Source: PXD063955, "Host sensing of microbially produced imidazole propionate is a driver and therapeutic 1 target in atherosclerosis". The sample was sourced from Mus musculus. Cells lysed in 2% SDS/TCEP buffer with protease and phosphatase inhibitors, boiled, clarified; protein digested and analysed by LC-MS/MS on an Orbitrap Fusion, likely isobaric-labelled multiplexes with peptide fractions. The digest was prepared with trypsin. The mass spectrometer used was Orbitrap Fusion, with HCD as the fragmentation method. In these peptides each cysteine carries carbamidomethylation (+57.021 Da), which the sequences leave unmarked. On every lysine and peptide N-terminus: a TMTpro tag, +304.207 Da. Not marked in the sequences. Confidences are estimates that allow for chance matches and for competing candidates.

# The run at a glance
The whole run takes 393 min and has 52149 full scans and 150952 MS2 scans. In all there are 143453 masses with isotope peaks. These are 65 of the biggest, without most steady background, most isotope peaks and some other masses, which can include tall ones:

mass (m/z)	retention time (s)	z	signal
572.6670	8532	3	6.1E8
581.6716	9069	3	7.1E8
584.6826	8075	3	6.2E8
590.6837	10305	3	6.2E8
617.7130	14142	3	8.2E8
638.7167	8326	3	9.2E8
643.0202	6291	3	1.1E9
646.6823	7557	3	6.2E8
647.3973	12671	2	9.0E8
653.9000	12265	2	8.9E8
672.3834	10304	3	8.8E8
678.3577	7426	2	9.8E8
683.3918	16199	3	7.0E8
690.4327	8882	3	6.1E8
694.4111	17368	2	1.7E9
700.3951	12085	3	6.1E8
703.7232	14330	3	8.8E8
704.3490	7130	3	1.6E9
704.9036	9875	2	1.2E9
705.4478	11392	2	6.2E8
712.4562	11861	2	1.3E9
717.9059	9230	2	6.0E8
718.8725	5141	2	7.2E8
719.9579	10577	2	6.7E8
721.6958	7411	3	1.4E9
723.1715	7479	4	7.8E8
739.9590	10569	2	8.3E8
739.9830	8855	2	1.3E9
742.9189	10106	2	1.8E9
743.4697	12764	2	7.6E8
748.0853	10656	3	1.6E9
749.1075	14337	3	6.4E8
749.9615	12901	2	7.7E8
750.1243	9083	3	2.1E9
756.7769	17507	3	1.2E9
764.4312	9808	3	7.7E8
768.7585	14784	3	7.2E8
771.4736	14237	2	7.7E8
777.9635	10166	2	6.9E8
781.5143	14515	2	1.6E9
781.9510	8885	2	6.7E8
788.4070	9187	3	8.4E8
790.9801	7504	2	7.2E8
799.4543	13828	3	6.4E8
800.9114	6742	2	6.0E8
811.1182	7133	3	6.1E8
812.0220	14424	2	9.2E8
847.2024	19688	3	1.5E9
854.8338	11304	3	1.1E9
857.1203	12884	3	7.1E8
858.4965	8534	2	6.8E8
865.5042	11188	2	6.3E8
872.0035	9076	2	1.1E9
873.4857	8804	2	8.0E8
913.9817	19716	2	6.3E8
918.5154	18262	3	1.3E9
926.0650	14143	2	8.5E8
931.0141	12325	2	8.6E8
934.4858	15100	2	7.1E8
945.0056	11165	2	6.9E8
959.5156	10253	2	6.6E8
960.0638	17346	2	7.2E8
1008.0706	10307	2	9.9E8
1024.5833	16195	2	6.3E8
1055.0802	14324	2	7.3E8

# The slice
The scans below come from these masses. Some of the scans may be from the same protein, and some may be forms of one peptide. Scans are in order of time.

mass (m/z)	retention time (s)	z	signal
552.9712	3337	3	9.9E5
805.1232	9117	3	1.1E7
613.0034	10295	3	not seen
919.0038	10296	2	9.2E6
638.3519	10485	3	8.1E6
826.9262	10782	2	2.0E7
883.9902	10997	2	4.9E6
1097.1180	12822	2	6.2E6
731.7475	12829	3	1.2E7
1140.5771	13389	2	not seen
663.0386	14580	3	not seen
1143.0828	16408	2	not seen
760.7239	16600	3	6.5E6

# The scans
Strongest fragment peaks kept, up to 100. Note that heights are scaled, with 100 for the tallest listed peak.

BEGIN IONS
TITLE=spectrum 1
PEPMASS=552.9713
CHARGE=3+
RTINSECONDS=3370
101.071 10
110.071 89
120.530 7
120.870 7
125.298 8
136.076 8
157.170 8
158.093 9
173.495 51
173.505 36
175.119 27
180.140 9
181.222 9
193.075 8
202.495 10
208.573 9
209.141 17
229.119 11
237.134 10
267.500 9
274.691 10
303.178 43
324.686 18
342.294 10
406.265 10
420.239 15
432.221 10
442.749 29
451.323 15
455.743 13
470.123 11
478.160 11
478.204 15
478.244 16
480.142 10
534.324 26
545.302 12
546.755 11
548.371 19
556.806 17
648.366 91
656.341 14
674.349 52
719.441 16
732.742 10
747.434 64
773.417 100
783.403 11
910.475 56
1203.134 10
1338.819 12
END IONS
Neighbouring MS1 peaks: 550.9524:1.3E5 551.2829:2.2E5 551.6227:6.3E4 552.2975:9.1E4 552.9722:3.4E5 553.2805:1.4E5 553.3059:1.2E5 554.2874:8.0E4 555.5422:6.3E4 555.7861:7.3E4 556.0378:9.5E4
ID: TQNVHVEIEQR (very high)
Protein: Myosin phosphatase Rho-interacting protein (Mprip, P97434)
Fragment assignments: y6 773.42; b3 648.37; H immonium 110.07; b4 747.43; y7 910.48; y5 674.35; y2 303.18; b5^2+ 442.75; y1 175.12; b2 534.32; VH-CO internal 209.14; b7^2+ 556.81; a4 719.44; y5-H2O 656.34; y7^2+ 455.74; y4 545.30; VE internal 229.12; VH internal 237.13; b1 406.27; y3 432.22; Q immonium 101.07; y1-NH3 158.09

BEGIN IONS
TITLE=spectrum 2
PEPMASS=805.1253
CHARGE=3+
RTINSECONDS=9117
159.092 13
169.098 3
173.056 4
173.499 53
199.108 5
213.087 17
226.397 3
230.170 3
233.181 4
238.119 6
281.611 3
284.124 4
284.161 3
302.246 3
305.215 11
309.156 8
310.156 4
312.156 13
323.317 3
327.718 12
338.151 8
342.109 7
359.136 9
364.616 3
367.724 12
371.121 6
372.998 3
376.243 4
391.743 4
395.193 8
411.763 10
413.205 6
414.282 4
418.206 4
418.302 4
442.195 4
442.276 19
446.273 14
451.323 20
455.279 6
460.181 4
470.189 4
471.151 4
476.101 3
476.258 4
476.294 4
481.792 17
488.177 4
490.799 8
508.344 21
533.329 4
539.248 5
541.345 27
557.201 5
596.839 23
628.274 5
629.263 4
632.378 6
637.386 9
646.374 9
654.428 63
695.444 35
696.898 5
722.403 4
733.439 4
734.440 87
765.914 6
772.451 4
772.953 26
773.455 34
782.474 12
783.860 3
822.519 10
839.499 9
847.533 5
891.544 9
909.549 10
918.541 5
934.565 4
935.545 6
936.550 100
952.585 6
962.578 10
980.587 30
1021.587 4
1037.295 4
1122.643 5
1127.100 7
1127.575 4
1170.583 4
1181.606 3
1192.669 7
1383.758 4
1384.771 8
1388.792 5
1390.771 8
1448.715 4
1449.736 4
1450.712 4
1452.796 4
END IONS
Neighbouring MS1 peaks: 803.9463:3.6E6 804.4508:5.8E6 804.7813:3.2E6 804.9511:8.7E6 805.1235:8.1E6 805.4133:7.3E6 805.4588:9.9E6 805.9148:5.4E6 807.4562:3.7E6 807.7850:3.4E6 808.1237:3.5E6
ID: HVLPASAPDVTSSLPEGK (very high)
Protein: Myosin phosphatase Rho-interacting protein (Mprip, P97434)
Fragment assignments: y4 734.44; b3 654.43; b7 980.59; b2 541.35; b9^2+ 596.84; y2 508.34; y1 451.32; b1 442.28; b7-H2O^2+ 481.79; PD internal 213.09; b6-H2O^2+ 446.27; PDV internal 312.16; b3^2+ 327.72; y4^2+ 367.72; tag ion 305.22; b5^2+ 411.76; b6 909.55; b5 822.52; b7-H2O 962.58; b6-H2O 891.54; b10^2+ 646.37; y3 637.39; b7^2+ 490.80; b9 1192.67; b6^2+ 455.28; PDVT internal 413.21; b11^2+ 696.90; PASAPD internal 539.25; y5 847.53; y8 1122.64; y6 934.57; b4^2+ 376.24; a1 414.28; y7 1021.59; APD internal 284.12; PA internal 169.10

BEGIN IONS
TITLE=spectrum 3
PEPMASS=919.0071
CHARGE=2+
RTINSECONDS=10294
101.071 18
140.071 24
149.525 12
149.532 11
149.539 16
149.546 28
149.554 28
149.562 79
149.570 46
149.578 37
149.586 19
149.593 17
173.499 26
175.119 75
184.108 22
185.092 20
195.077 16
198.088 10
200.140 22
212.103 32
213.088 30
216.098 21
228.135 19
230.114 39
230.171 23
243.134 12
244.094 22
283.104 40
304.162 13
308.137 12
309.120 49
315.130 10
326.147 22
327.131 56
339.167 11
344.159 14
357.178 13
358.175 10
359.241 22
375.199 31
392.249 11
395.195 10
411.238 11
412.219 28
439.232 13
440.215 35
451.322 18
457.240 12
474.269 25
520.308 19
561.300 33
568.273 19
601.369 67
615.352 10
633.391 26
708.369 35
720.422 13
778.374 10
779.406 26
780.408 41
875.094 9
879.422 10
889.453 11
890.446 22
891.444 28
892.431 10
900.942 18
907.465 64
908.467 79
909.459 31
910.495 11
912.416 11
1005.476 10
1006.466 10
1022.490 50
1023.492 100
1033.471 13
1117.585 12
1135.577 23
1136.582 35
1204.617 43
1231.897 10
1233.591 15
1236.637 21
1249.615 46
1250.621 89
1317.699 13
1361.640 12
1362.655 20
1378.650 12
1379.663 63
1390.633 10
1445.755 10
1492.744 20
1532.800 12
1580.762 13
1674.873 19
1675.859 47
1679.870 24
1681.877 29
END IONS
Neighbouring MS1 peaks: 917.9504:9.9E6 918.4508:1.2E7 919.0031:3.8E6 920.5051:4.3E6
ID: SQISSINSDIEALR (high)
Protein: Myosin phosphatase Rho-interacting protein (Mprip, P97434)
Fragment assignments: y1 175.12; y5 601.37; y11 1204.62; b3 633.39; y3 359.24; b9 1236.64; b2 520.31; Q immonium 101.07; y12 1317.70; b4 720.42; y10 1117.59; parent-NH3^2+ 910.50; b1 392.25; y13 1445.76

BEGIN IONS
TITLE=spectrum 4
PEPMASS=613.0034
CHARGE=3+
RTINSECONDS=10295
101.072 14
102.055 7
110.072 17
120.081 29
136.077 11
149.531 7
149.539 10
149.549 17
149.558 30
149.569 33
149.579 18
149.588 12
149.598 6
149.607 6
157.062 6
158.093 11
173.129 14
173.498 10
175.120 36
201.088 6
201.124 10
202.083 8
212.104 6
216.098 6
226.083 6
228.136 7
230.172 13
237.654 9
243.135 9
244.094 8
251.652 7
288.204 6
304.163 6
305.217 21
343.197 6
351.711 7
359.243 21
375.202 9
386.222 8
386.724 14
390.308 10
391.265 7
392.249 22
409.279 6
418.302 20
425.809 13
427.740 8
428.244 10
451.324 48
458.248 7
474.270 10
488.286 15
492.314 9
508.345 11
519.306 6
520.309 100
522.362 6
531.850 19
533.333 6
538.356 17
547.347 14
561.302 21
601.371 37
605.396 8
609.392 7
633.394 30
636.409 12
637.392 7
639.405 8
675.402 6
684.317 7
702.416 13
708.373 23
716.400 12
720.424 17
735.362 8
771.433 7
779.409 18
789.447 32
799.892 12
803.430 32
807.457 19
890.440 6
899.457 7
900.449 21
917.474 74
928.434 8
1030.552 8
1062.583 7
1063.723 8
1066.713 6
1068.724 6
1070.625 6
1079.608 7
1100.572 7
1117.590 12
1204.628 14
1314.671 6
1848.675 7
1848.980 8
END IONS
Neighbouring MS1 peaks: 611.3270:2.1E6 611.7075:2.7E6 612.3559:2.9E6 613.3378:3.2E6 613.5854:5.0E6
Same neutral mass as scan 3, at another charge and at about the same time. Recurring here: that scan's b2, b3, b4, y1, y3, y5, y10 and y11.
ID: SQISSINSDIEALR (very high)
Protein: Myosin phosphatase Rho-interacting protein (Mprip, P97434)
Fragment assignments: b2 520.31; y8 917.47; y5 601.37; y1 175.12; b5-H2O 789.45; y7 803.43; b3 633.39; b1 392.25; y8-NH3 900.45; tag ion 305.22; y3 359.24; b5 807.46; b4 720.42; y4 488.29; y11 1204.63; IS-CO internal 173.13; Q immonium 101.07; b4-H2O 702.42; y10 1117.59; y6 716.40; y1-NH3 158.09; IS internal 201.12; a2 492.31; IE internal 243.14; y9 1030.55; a3 605.40; NS internal 202.08; y8-H2O 899.46; E immonium 102.06; y10-NH3 1100.57; IN internal 228.14; y2 288.20; EA internal 201.09

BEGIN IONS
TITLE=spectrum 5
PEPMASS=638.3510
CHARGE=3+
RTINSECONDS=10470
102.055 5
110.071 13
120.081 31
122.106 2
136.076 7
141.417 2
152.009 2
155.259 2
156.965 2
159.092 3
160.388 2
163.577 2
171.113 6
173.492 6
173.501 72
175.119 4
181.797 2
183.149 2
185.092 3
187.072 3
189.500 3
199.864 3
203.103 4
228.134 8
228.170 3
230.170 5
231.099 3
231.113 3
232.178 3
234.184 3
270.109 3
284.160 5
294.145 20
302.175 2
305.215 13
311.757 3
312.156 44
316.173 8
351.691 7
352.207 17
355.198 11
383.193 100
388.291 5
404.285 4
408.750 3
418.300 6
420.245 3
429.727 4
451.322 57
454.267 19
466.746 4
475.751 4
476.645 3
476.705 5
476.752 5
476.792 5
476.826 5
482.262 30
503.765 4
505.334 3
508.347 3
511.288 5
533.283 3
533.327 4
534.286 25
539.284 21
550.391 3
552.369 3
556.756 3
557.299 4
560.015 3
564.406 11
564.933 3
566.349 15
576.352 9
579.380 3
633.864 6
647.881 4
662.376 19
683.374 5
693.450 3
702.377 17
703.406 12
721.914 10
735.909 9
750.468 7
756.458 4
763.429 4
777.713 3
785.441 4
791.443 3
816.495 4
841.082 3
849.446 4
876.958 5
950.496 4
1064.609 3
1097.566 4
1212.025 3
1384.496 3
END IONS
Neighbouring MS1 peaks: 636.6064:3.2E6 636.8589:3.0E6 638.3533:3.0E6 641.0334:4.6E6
ID: DNPAFTFLHDK (very high)
Protein: SURP and G-patch domain-containing protein 1 (Sugp1, Q8CH02)
Fragment assignments: y1 451.32; F immonium 120.08; b2 534.29; y3^2+ 352.21; b4 702.38; y2 566.35; tag ion 305.22; H immonium 110.07; y3 703.41; b6 950.50; b5 849.45; b7 1097.57; y4 816.50; y4^2+ 408.75; b1 420.25; y6 1064.61

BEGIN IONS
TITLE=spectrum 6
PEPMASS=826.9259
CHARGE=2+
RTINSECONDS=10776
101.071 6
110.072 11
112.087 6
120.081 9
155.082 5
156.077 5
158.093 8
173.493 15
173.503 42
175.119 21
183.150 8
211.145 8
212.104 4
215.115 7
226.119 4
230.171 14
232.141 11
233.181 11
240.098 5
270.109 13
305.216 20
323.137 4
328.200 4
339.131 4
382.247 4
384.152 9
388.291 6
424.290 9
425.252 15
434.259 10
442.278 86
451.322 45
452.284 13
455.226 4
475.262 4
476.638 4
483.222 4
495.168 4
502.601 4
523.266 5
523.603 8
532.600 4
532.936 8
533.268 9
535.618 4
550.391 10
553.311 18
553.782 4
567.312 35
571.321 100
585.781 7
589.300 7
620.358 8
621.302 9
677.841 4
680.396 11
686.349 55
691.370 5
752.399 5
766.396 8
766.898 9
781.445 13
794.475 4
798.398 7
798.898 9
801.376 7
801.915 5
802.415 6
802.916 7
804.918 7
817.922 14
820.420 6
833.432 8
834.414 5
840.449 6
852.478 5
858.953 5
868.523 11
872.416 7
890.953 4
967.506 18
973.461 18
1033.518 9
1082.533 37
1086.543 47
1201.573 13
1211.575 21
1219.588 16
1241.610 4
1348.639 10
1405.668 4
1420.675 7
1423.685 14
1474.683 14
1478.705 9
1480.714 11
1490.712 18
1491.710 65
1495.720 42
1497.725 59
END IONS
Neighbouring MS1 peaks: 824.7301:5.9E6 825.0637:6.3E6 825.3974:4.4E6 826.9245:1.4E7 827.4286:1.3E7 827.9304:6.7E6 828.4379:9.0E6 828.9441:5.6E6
ID: EWAEQLTQMGR (high)
Protein: SURP and G-patch domain-containing protein 1 (Sugp1, Q8CH02)
Fragment assignments: y1 175.12; tag ion 305.22; y10 1219.59; parent-H2O^2+ 817.92; y10-H2O 1201.57; y2 232.14; b1 434.26; y9 1033.52; y1-NH3 158.09; y7 833.43; y2-NH3 215.12; Q immonium 101.07; R-NH3 immonium 112.09; b4-H2O 802.42; b4 820.42; b3 691.37

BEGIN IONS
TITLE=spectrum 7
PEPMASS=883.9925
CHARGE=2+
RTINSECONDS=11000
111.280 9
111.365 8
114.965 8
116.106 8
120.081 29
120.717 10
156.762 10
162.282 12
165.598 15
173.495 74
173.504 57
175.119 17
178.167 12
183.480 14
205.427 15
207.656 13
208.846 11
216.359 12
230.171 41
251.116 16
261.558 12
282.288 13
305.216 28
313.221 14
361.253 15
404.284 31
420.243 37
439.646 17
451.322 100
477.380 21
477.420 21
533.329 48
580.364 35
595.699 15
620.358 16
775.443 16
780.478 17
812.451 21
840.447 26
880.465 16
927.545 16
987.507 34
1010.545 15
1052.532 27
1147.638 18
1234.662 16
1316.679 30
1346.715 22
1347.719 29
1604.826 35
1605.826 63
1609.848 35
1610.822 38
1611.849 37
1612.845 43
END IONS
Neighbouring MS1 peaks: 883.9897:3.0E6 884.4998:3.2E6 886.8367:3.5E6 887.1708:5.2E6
ID: VESGYFSLEK (very high)
Protein: Myosin phosphatase Rho-interacting protein (Mprip, P97434)
Fragment assignments: y1 451.32; b2 533.33; y2 580.36; b6 987.51; b1 404.28; b9 1316.68; F immonium 120.08; tag ion 305.22; b5 840.45; a5 812.45; y7 1147.64; y4 780.48; y5 927.55; b3 620.36; y8 1234.66

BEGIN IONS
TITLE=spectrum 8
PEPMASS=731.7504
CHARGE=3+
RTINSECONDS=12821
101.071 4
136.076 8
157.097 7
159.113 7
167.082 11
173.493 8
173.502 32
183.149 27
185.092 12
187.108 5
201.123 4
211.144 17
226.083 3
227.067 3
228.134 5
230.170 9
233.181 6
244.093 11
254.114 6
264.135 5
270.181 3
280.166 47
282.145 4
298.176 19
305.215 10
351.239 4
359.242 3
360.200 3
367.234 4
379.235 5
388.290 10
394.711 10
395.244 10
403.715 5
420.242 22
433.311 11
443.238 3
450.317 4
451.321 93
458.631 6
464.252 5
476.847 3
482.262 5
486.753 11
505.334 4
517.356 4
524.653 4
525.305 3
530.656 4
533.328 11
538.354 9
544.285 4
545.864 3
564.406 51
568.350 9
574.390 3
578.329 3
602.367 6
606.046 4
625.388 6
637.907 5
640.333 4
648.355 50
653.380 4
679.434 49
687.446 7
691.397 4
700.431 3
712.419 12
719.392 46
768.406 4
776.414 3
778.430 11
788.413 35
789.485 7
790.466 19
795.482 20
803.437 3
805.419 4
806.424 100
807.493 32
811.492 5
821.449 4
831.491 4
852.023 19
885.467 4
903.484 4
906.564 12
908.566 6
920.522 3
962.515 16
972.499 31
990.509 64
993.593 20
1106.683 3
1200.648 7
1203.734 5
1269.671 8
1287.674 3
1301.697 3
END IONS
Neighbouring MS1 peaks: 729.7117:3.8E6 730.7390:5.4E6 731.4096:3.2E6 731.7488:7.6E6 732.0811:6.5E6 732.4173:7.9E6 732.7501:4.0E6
ID: DIDASPSPLSVQDLK (very high)
Protein: SURP and G-patch domain-containing protein 1 (Sugp1, Q8CH02)
Fragment assignments: b5 806.42; y1 451.32; b7 990.51; y2 564.41; b3 648.36; y3 679.43; SPL-H2O internal 280.17; b4 719.39; b5-H2O 788.41; y4 807.49; b7-H2O 972.50; PL-CO internal 183.15; b1 420.24; y6 993.59; SPL internal 298.18; y4-NH3 790.47; PL internal 211.14; a7 962.52; SP internal 185.09; y5 906.56; a5 778.43; QD internal 244.09; b2 533.33; y1-H2O 433.31; SP-H2O internal 167.08; tag ion 305.22; y4-H2O^2+ 395.24; b10-H2O 1269.67; SV-CO internal 159.11; y4-H2O 789.49; SP-CO internal 157.10; b9 1200.65; y8^2+ 602.37; VQ internal 228.13; PSP-H2O internal 264.14; PSPLS internal 482.26; SV internal 187.11; y8 1203.73; PLSVQD internal 640.33; LS internal 201.12; PSP internal 282.15; a2 505.33; a4 691.40; Q immonium 101.07; b6 903.48; b6-H2O 885.47; b10 1287.67; y7 1106.68; PLSVQ internal 525.31

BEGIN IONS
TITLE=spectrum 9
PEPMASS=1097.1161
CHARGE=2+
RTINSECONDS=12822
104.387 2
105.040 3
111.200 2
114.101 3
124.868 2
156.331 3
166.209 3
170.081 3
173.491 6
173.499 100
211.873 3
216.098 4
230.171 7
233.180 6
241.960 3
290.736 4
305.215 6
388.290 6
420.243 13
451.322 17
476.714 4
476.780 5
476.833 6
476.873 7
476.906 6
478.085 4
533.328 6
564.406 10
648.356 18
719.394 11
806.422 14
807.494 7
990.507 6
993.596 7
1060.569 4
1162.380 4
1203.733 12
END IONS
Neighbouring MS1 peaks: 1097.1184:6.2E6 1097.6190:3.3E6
The same neutral mass as scan 8, in a different charge state and at about the same time. Shared peaks include that scan's b4, b5, b7, y1, y2, y4, y6 and y8.
ID: DIDASPSPLSVQDLK (very high)
Protein: SURP and G-patch domain-containing protein 1 (Sugp1, Q8CH02)
Fragment assignments: b3 648.36; y1 451.32; b5 806.42; b1 420.24; y8 1203.73; b4 719.39; y2 564.41; y4 807.49; y6 993.60; b7 990.51; tag ion 305.22; b2 533.33

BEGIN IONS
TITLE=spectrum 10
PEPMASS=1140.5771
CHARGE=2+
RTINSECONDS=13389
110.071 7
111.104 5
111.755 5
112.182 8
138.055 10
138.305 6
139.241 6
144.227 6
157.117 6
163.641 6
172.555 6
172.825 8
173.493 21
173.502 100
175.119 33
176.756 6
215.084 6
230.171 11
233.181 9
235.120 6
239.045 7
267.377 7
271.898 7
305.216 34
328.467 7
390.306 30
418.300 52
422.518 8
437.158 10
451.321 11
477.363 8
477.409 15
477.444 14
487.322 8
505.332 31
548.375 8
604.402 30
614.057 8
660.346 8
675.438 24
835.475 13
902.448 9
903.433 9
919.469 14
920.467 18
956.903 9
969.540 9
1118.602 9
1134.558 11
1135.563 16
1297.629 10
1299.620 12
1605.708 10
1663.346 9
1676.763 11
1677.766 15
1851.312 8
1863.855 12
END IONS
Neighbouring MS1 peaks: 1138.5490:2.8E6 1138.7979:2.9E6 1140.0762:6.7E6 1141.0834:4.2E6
ID: LSVACFYGGTPYGGQIER at M+1 (high)
Protein: Nucleolar RNA helicase 2 (Ddx21, Q9JIK5)
Fragment assignments: b1 418.30; tag ion 305.22; y1 175.12; b2 505.33; a1 390.31; b3 604.40; b4 675.44; y8 13C 920.47; y11 13C 1135.56; y8 919.47; b5 835.48; y11 1134.56; y12 1297.63; y8-NH3 902.45; b2-H2O 487.32

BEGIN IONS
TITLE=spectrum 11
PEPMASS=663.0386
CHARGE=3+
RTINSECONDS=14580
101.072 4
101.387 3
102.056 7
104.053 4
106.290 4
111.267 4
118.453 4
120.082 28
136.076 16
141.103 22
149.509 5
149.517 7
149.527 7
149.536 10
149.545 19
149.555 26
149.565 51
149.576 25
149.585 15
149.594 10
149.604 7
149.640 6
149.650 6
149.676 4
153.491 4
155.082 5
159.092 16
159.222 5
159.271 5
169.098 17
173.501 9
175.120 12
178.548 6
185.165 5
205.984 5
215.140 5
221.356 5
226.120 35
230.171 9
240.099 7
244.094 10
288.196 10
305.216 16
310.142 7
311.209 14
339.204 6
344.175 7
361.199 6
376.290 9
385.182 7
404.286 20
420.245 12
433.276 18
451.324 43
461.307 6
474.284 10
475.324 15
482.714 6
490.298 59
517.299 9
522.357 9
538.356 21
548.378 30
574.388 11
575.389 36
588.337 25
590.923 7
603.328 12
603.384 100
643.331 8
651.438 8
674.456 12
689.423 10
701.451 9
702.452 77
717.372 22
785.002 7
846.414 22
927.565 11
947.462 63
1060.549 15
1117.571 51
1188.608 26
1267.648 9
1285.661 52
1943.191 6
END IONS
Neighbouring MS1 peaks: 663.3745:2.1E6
ID: QGIVPAGLTENELWR (very high)
Protein: Sideroflexin-1 (Sfxn1, Q99JR1)
Fragment assignments: b3 603.38; b4 702.45; y7 947.46; b2 490.30; y11 1285.66; y9 1117.57; a3 575.39; PAG internal 226.12; y10 1188.61; y5 717.37; PA-CO internal 141.10; y6 846.41; b1 433.28; PA internal 169.10; tag ion 305.22; W immonium 159.09; y8 1060.55; y4 603.33; a4 674.46; y1 175.12; b7 927.57; EN internal 244.09; y3 474.28; y11-H2O 1267.65; y11^2+ 643.33; E immonium 102.06; y2-NH3 344.18; y2 361.20; PAGL internal 339.20; LT internal 215.14; Q immonium 101.07

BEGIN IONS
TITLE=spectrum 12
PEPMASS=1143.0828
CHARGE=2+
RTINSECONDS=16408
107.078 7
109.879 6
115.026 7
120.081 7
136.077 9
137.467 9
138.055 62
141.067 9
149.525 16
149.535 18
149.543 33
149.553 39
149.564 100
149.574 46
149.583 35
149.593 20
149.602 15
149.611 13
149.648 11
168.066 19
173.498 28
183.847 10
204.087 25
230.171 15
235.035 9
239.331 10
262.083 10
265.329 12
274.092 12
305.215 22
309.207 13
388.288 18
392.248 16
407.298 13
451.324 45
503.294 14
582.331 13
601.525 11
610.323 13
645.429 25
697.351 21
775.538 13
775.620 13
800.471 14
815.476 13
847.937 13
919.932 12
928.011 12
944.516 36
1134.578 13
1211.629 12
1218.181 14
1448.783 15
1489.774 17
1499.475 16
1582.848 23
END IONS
ID: SSMSVTSLEDELQASIQR (high)
Protein: Sideroflexin-1 (Sfxn1, Q99JR1)
Fragment assignments: y8 944.52; tag ion 305.22; b4 697.35; y13 1489.77; b1 392.25; y4 503.29; parent-NH3^2+ 1134.58; a3 582.33; y7 815.48; b3 610.32

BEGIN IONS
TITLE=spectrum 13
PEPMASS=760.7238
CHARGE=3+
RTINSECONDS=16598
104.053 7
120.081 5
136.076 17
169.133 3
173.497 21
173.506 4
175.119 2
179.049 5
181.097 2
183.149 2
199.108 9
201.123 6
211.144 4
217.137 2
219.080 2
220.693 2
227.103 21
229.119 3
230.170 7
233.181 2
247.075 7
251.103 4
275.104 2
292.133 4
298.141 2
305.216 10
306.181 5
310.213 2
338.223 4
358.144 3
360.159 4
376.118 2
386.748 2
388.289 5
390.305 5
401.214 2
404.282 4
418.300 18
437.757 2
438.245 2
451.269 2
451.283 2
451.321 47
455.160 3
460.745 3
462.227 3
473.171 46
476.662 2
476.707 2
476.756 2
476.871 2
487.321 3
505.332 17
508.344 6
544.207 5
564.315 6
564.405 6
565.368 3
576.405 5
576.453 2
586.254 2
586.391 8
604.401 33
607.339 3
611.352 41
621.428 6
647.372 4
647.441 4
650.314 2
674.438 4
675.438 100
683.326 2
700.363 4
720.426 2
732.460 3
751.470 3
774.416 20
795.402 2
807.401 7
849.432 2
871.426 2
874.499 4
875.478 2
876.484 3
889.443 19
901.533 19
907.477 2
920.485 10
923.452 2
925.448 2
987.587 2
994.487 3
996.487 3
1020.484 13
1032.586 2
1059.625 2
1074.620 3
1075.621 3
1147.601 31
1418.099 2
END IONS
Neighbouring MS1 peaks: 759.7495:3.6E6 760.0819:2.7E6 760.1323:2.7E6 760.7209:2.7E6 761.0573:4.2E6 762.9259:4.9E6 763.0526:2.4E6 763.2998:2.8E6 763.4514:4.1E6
ID: LSVAPEMDIMDYCK (very high)
Protein: Ubiquitin thioesterase otulin (Otulin, Q3UCV8)
Fragment assignments: b4 675.44; y1 451.32; PEMD internal 473.17; y2 611.35; b3 604.40; b8 1147.60; PE internal 227.10; y3 774.42; b6 901.53; y4 889.44; b1 418.30; b2 505.33; Y immonium 136.08; y5 1020.48; tag ion 305.22; PE-CO internal 199.11; b3-H2O 586.39; MD internal 247.08; M immonium 104.05; DI-CO internal 201.12; y2^2+ 306.18; a3 576.41; a1 390.31; MDI internal 360.16; a4 647.44; DI internal 229.12; PEM internal 358.14; b2-H2O 487.32; PEMDI internal 586.25; APE internal 298.14; MD-CO internal 219.08; y4-H2O 871.43; EMD internal 376.12

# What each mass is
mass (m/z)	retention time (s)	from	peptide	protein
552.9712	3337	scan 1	TQNVHVEIEQR	Mprip
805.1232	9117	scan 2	HVLPASAPDVTSSLPEGK	Mprip
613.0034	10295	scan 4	SQISSINSDIEALR	Mprip
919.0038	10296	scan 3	SQISSINSDIEALR	Mprip
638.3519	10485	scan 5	DNPAFTFLHDK	Sugp1
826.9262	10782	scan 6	EWAEQLTQMGR	Sugp1
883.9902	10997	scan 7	VESGYFSLEK	Mprip
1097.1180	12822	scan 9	DIDASPSPLSVQDLK	Sugp1
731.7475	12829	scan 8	DIDASPSPLSVQDLK	Sugp1
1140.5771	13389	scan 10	LSVACFYGGTPYGGQIER at M+1	Ddx21
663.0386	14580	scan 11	QGIVPAGLTENELWR	Sfxn1
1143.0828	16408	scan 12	SSMSVTSLEDELQASIQR	Sfxn1
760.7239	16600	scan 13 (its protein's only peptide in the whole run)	LSVAPEMDIMDYCK	Otulin (rests on one peptide)

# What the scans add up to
- Scans 1, 2, 3, 4 and 7: 4 peptides of Myosin phosphatase Rho-interacting protein (Mprip, P97434). These scans cover residues 264-273, 480-497, 628-638 and 792-805 of its 1024 residues.
- Scans 5, 6, 8 and 9: 3 peptides of SURP and G-patch domain-containing protein 1 (Sugp1, Q8CH02). These scans cover residues 212-222, 403-417 and 508-518 of its 643 residues.
- Scans 11 and 12: 2 peptides of Sideroflexin-1 (Sfxn1, Q99JR1). These scans cover residues 56-70 and 291-308 of its 322 residues.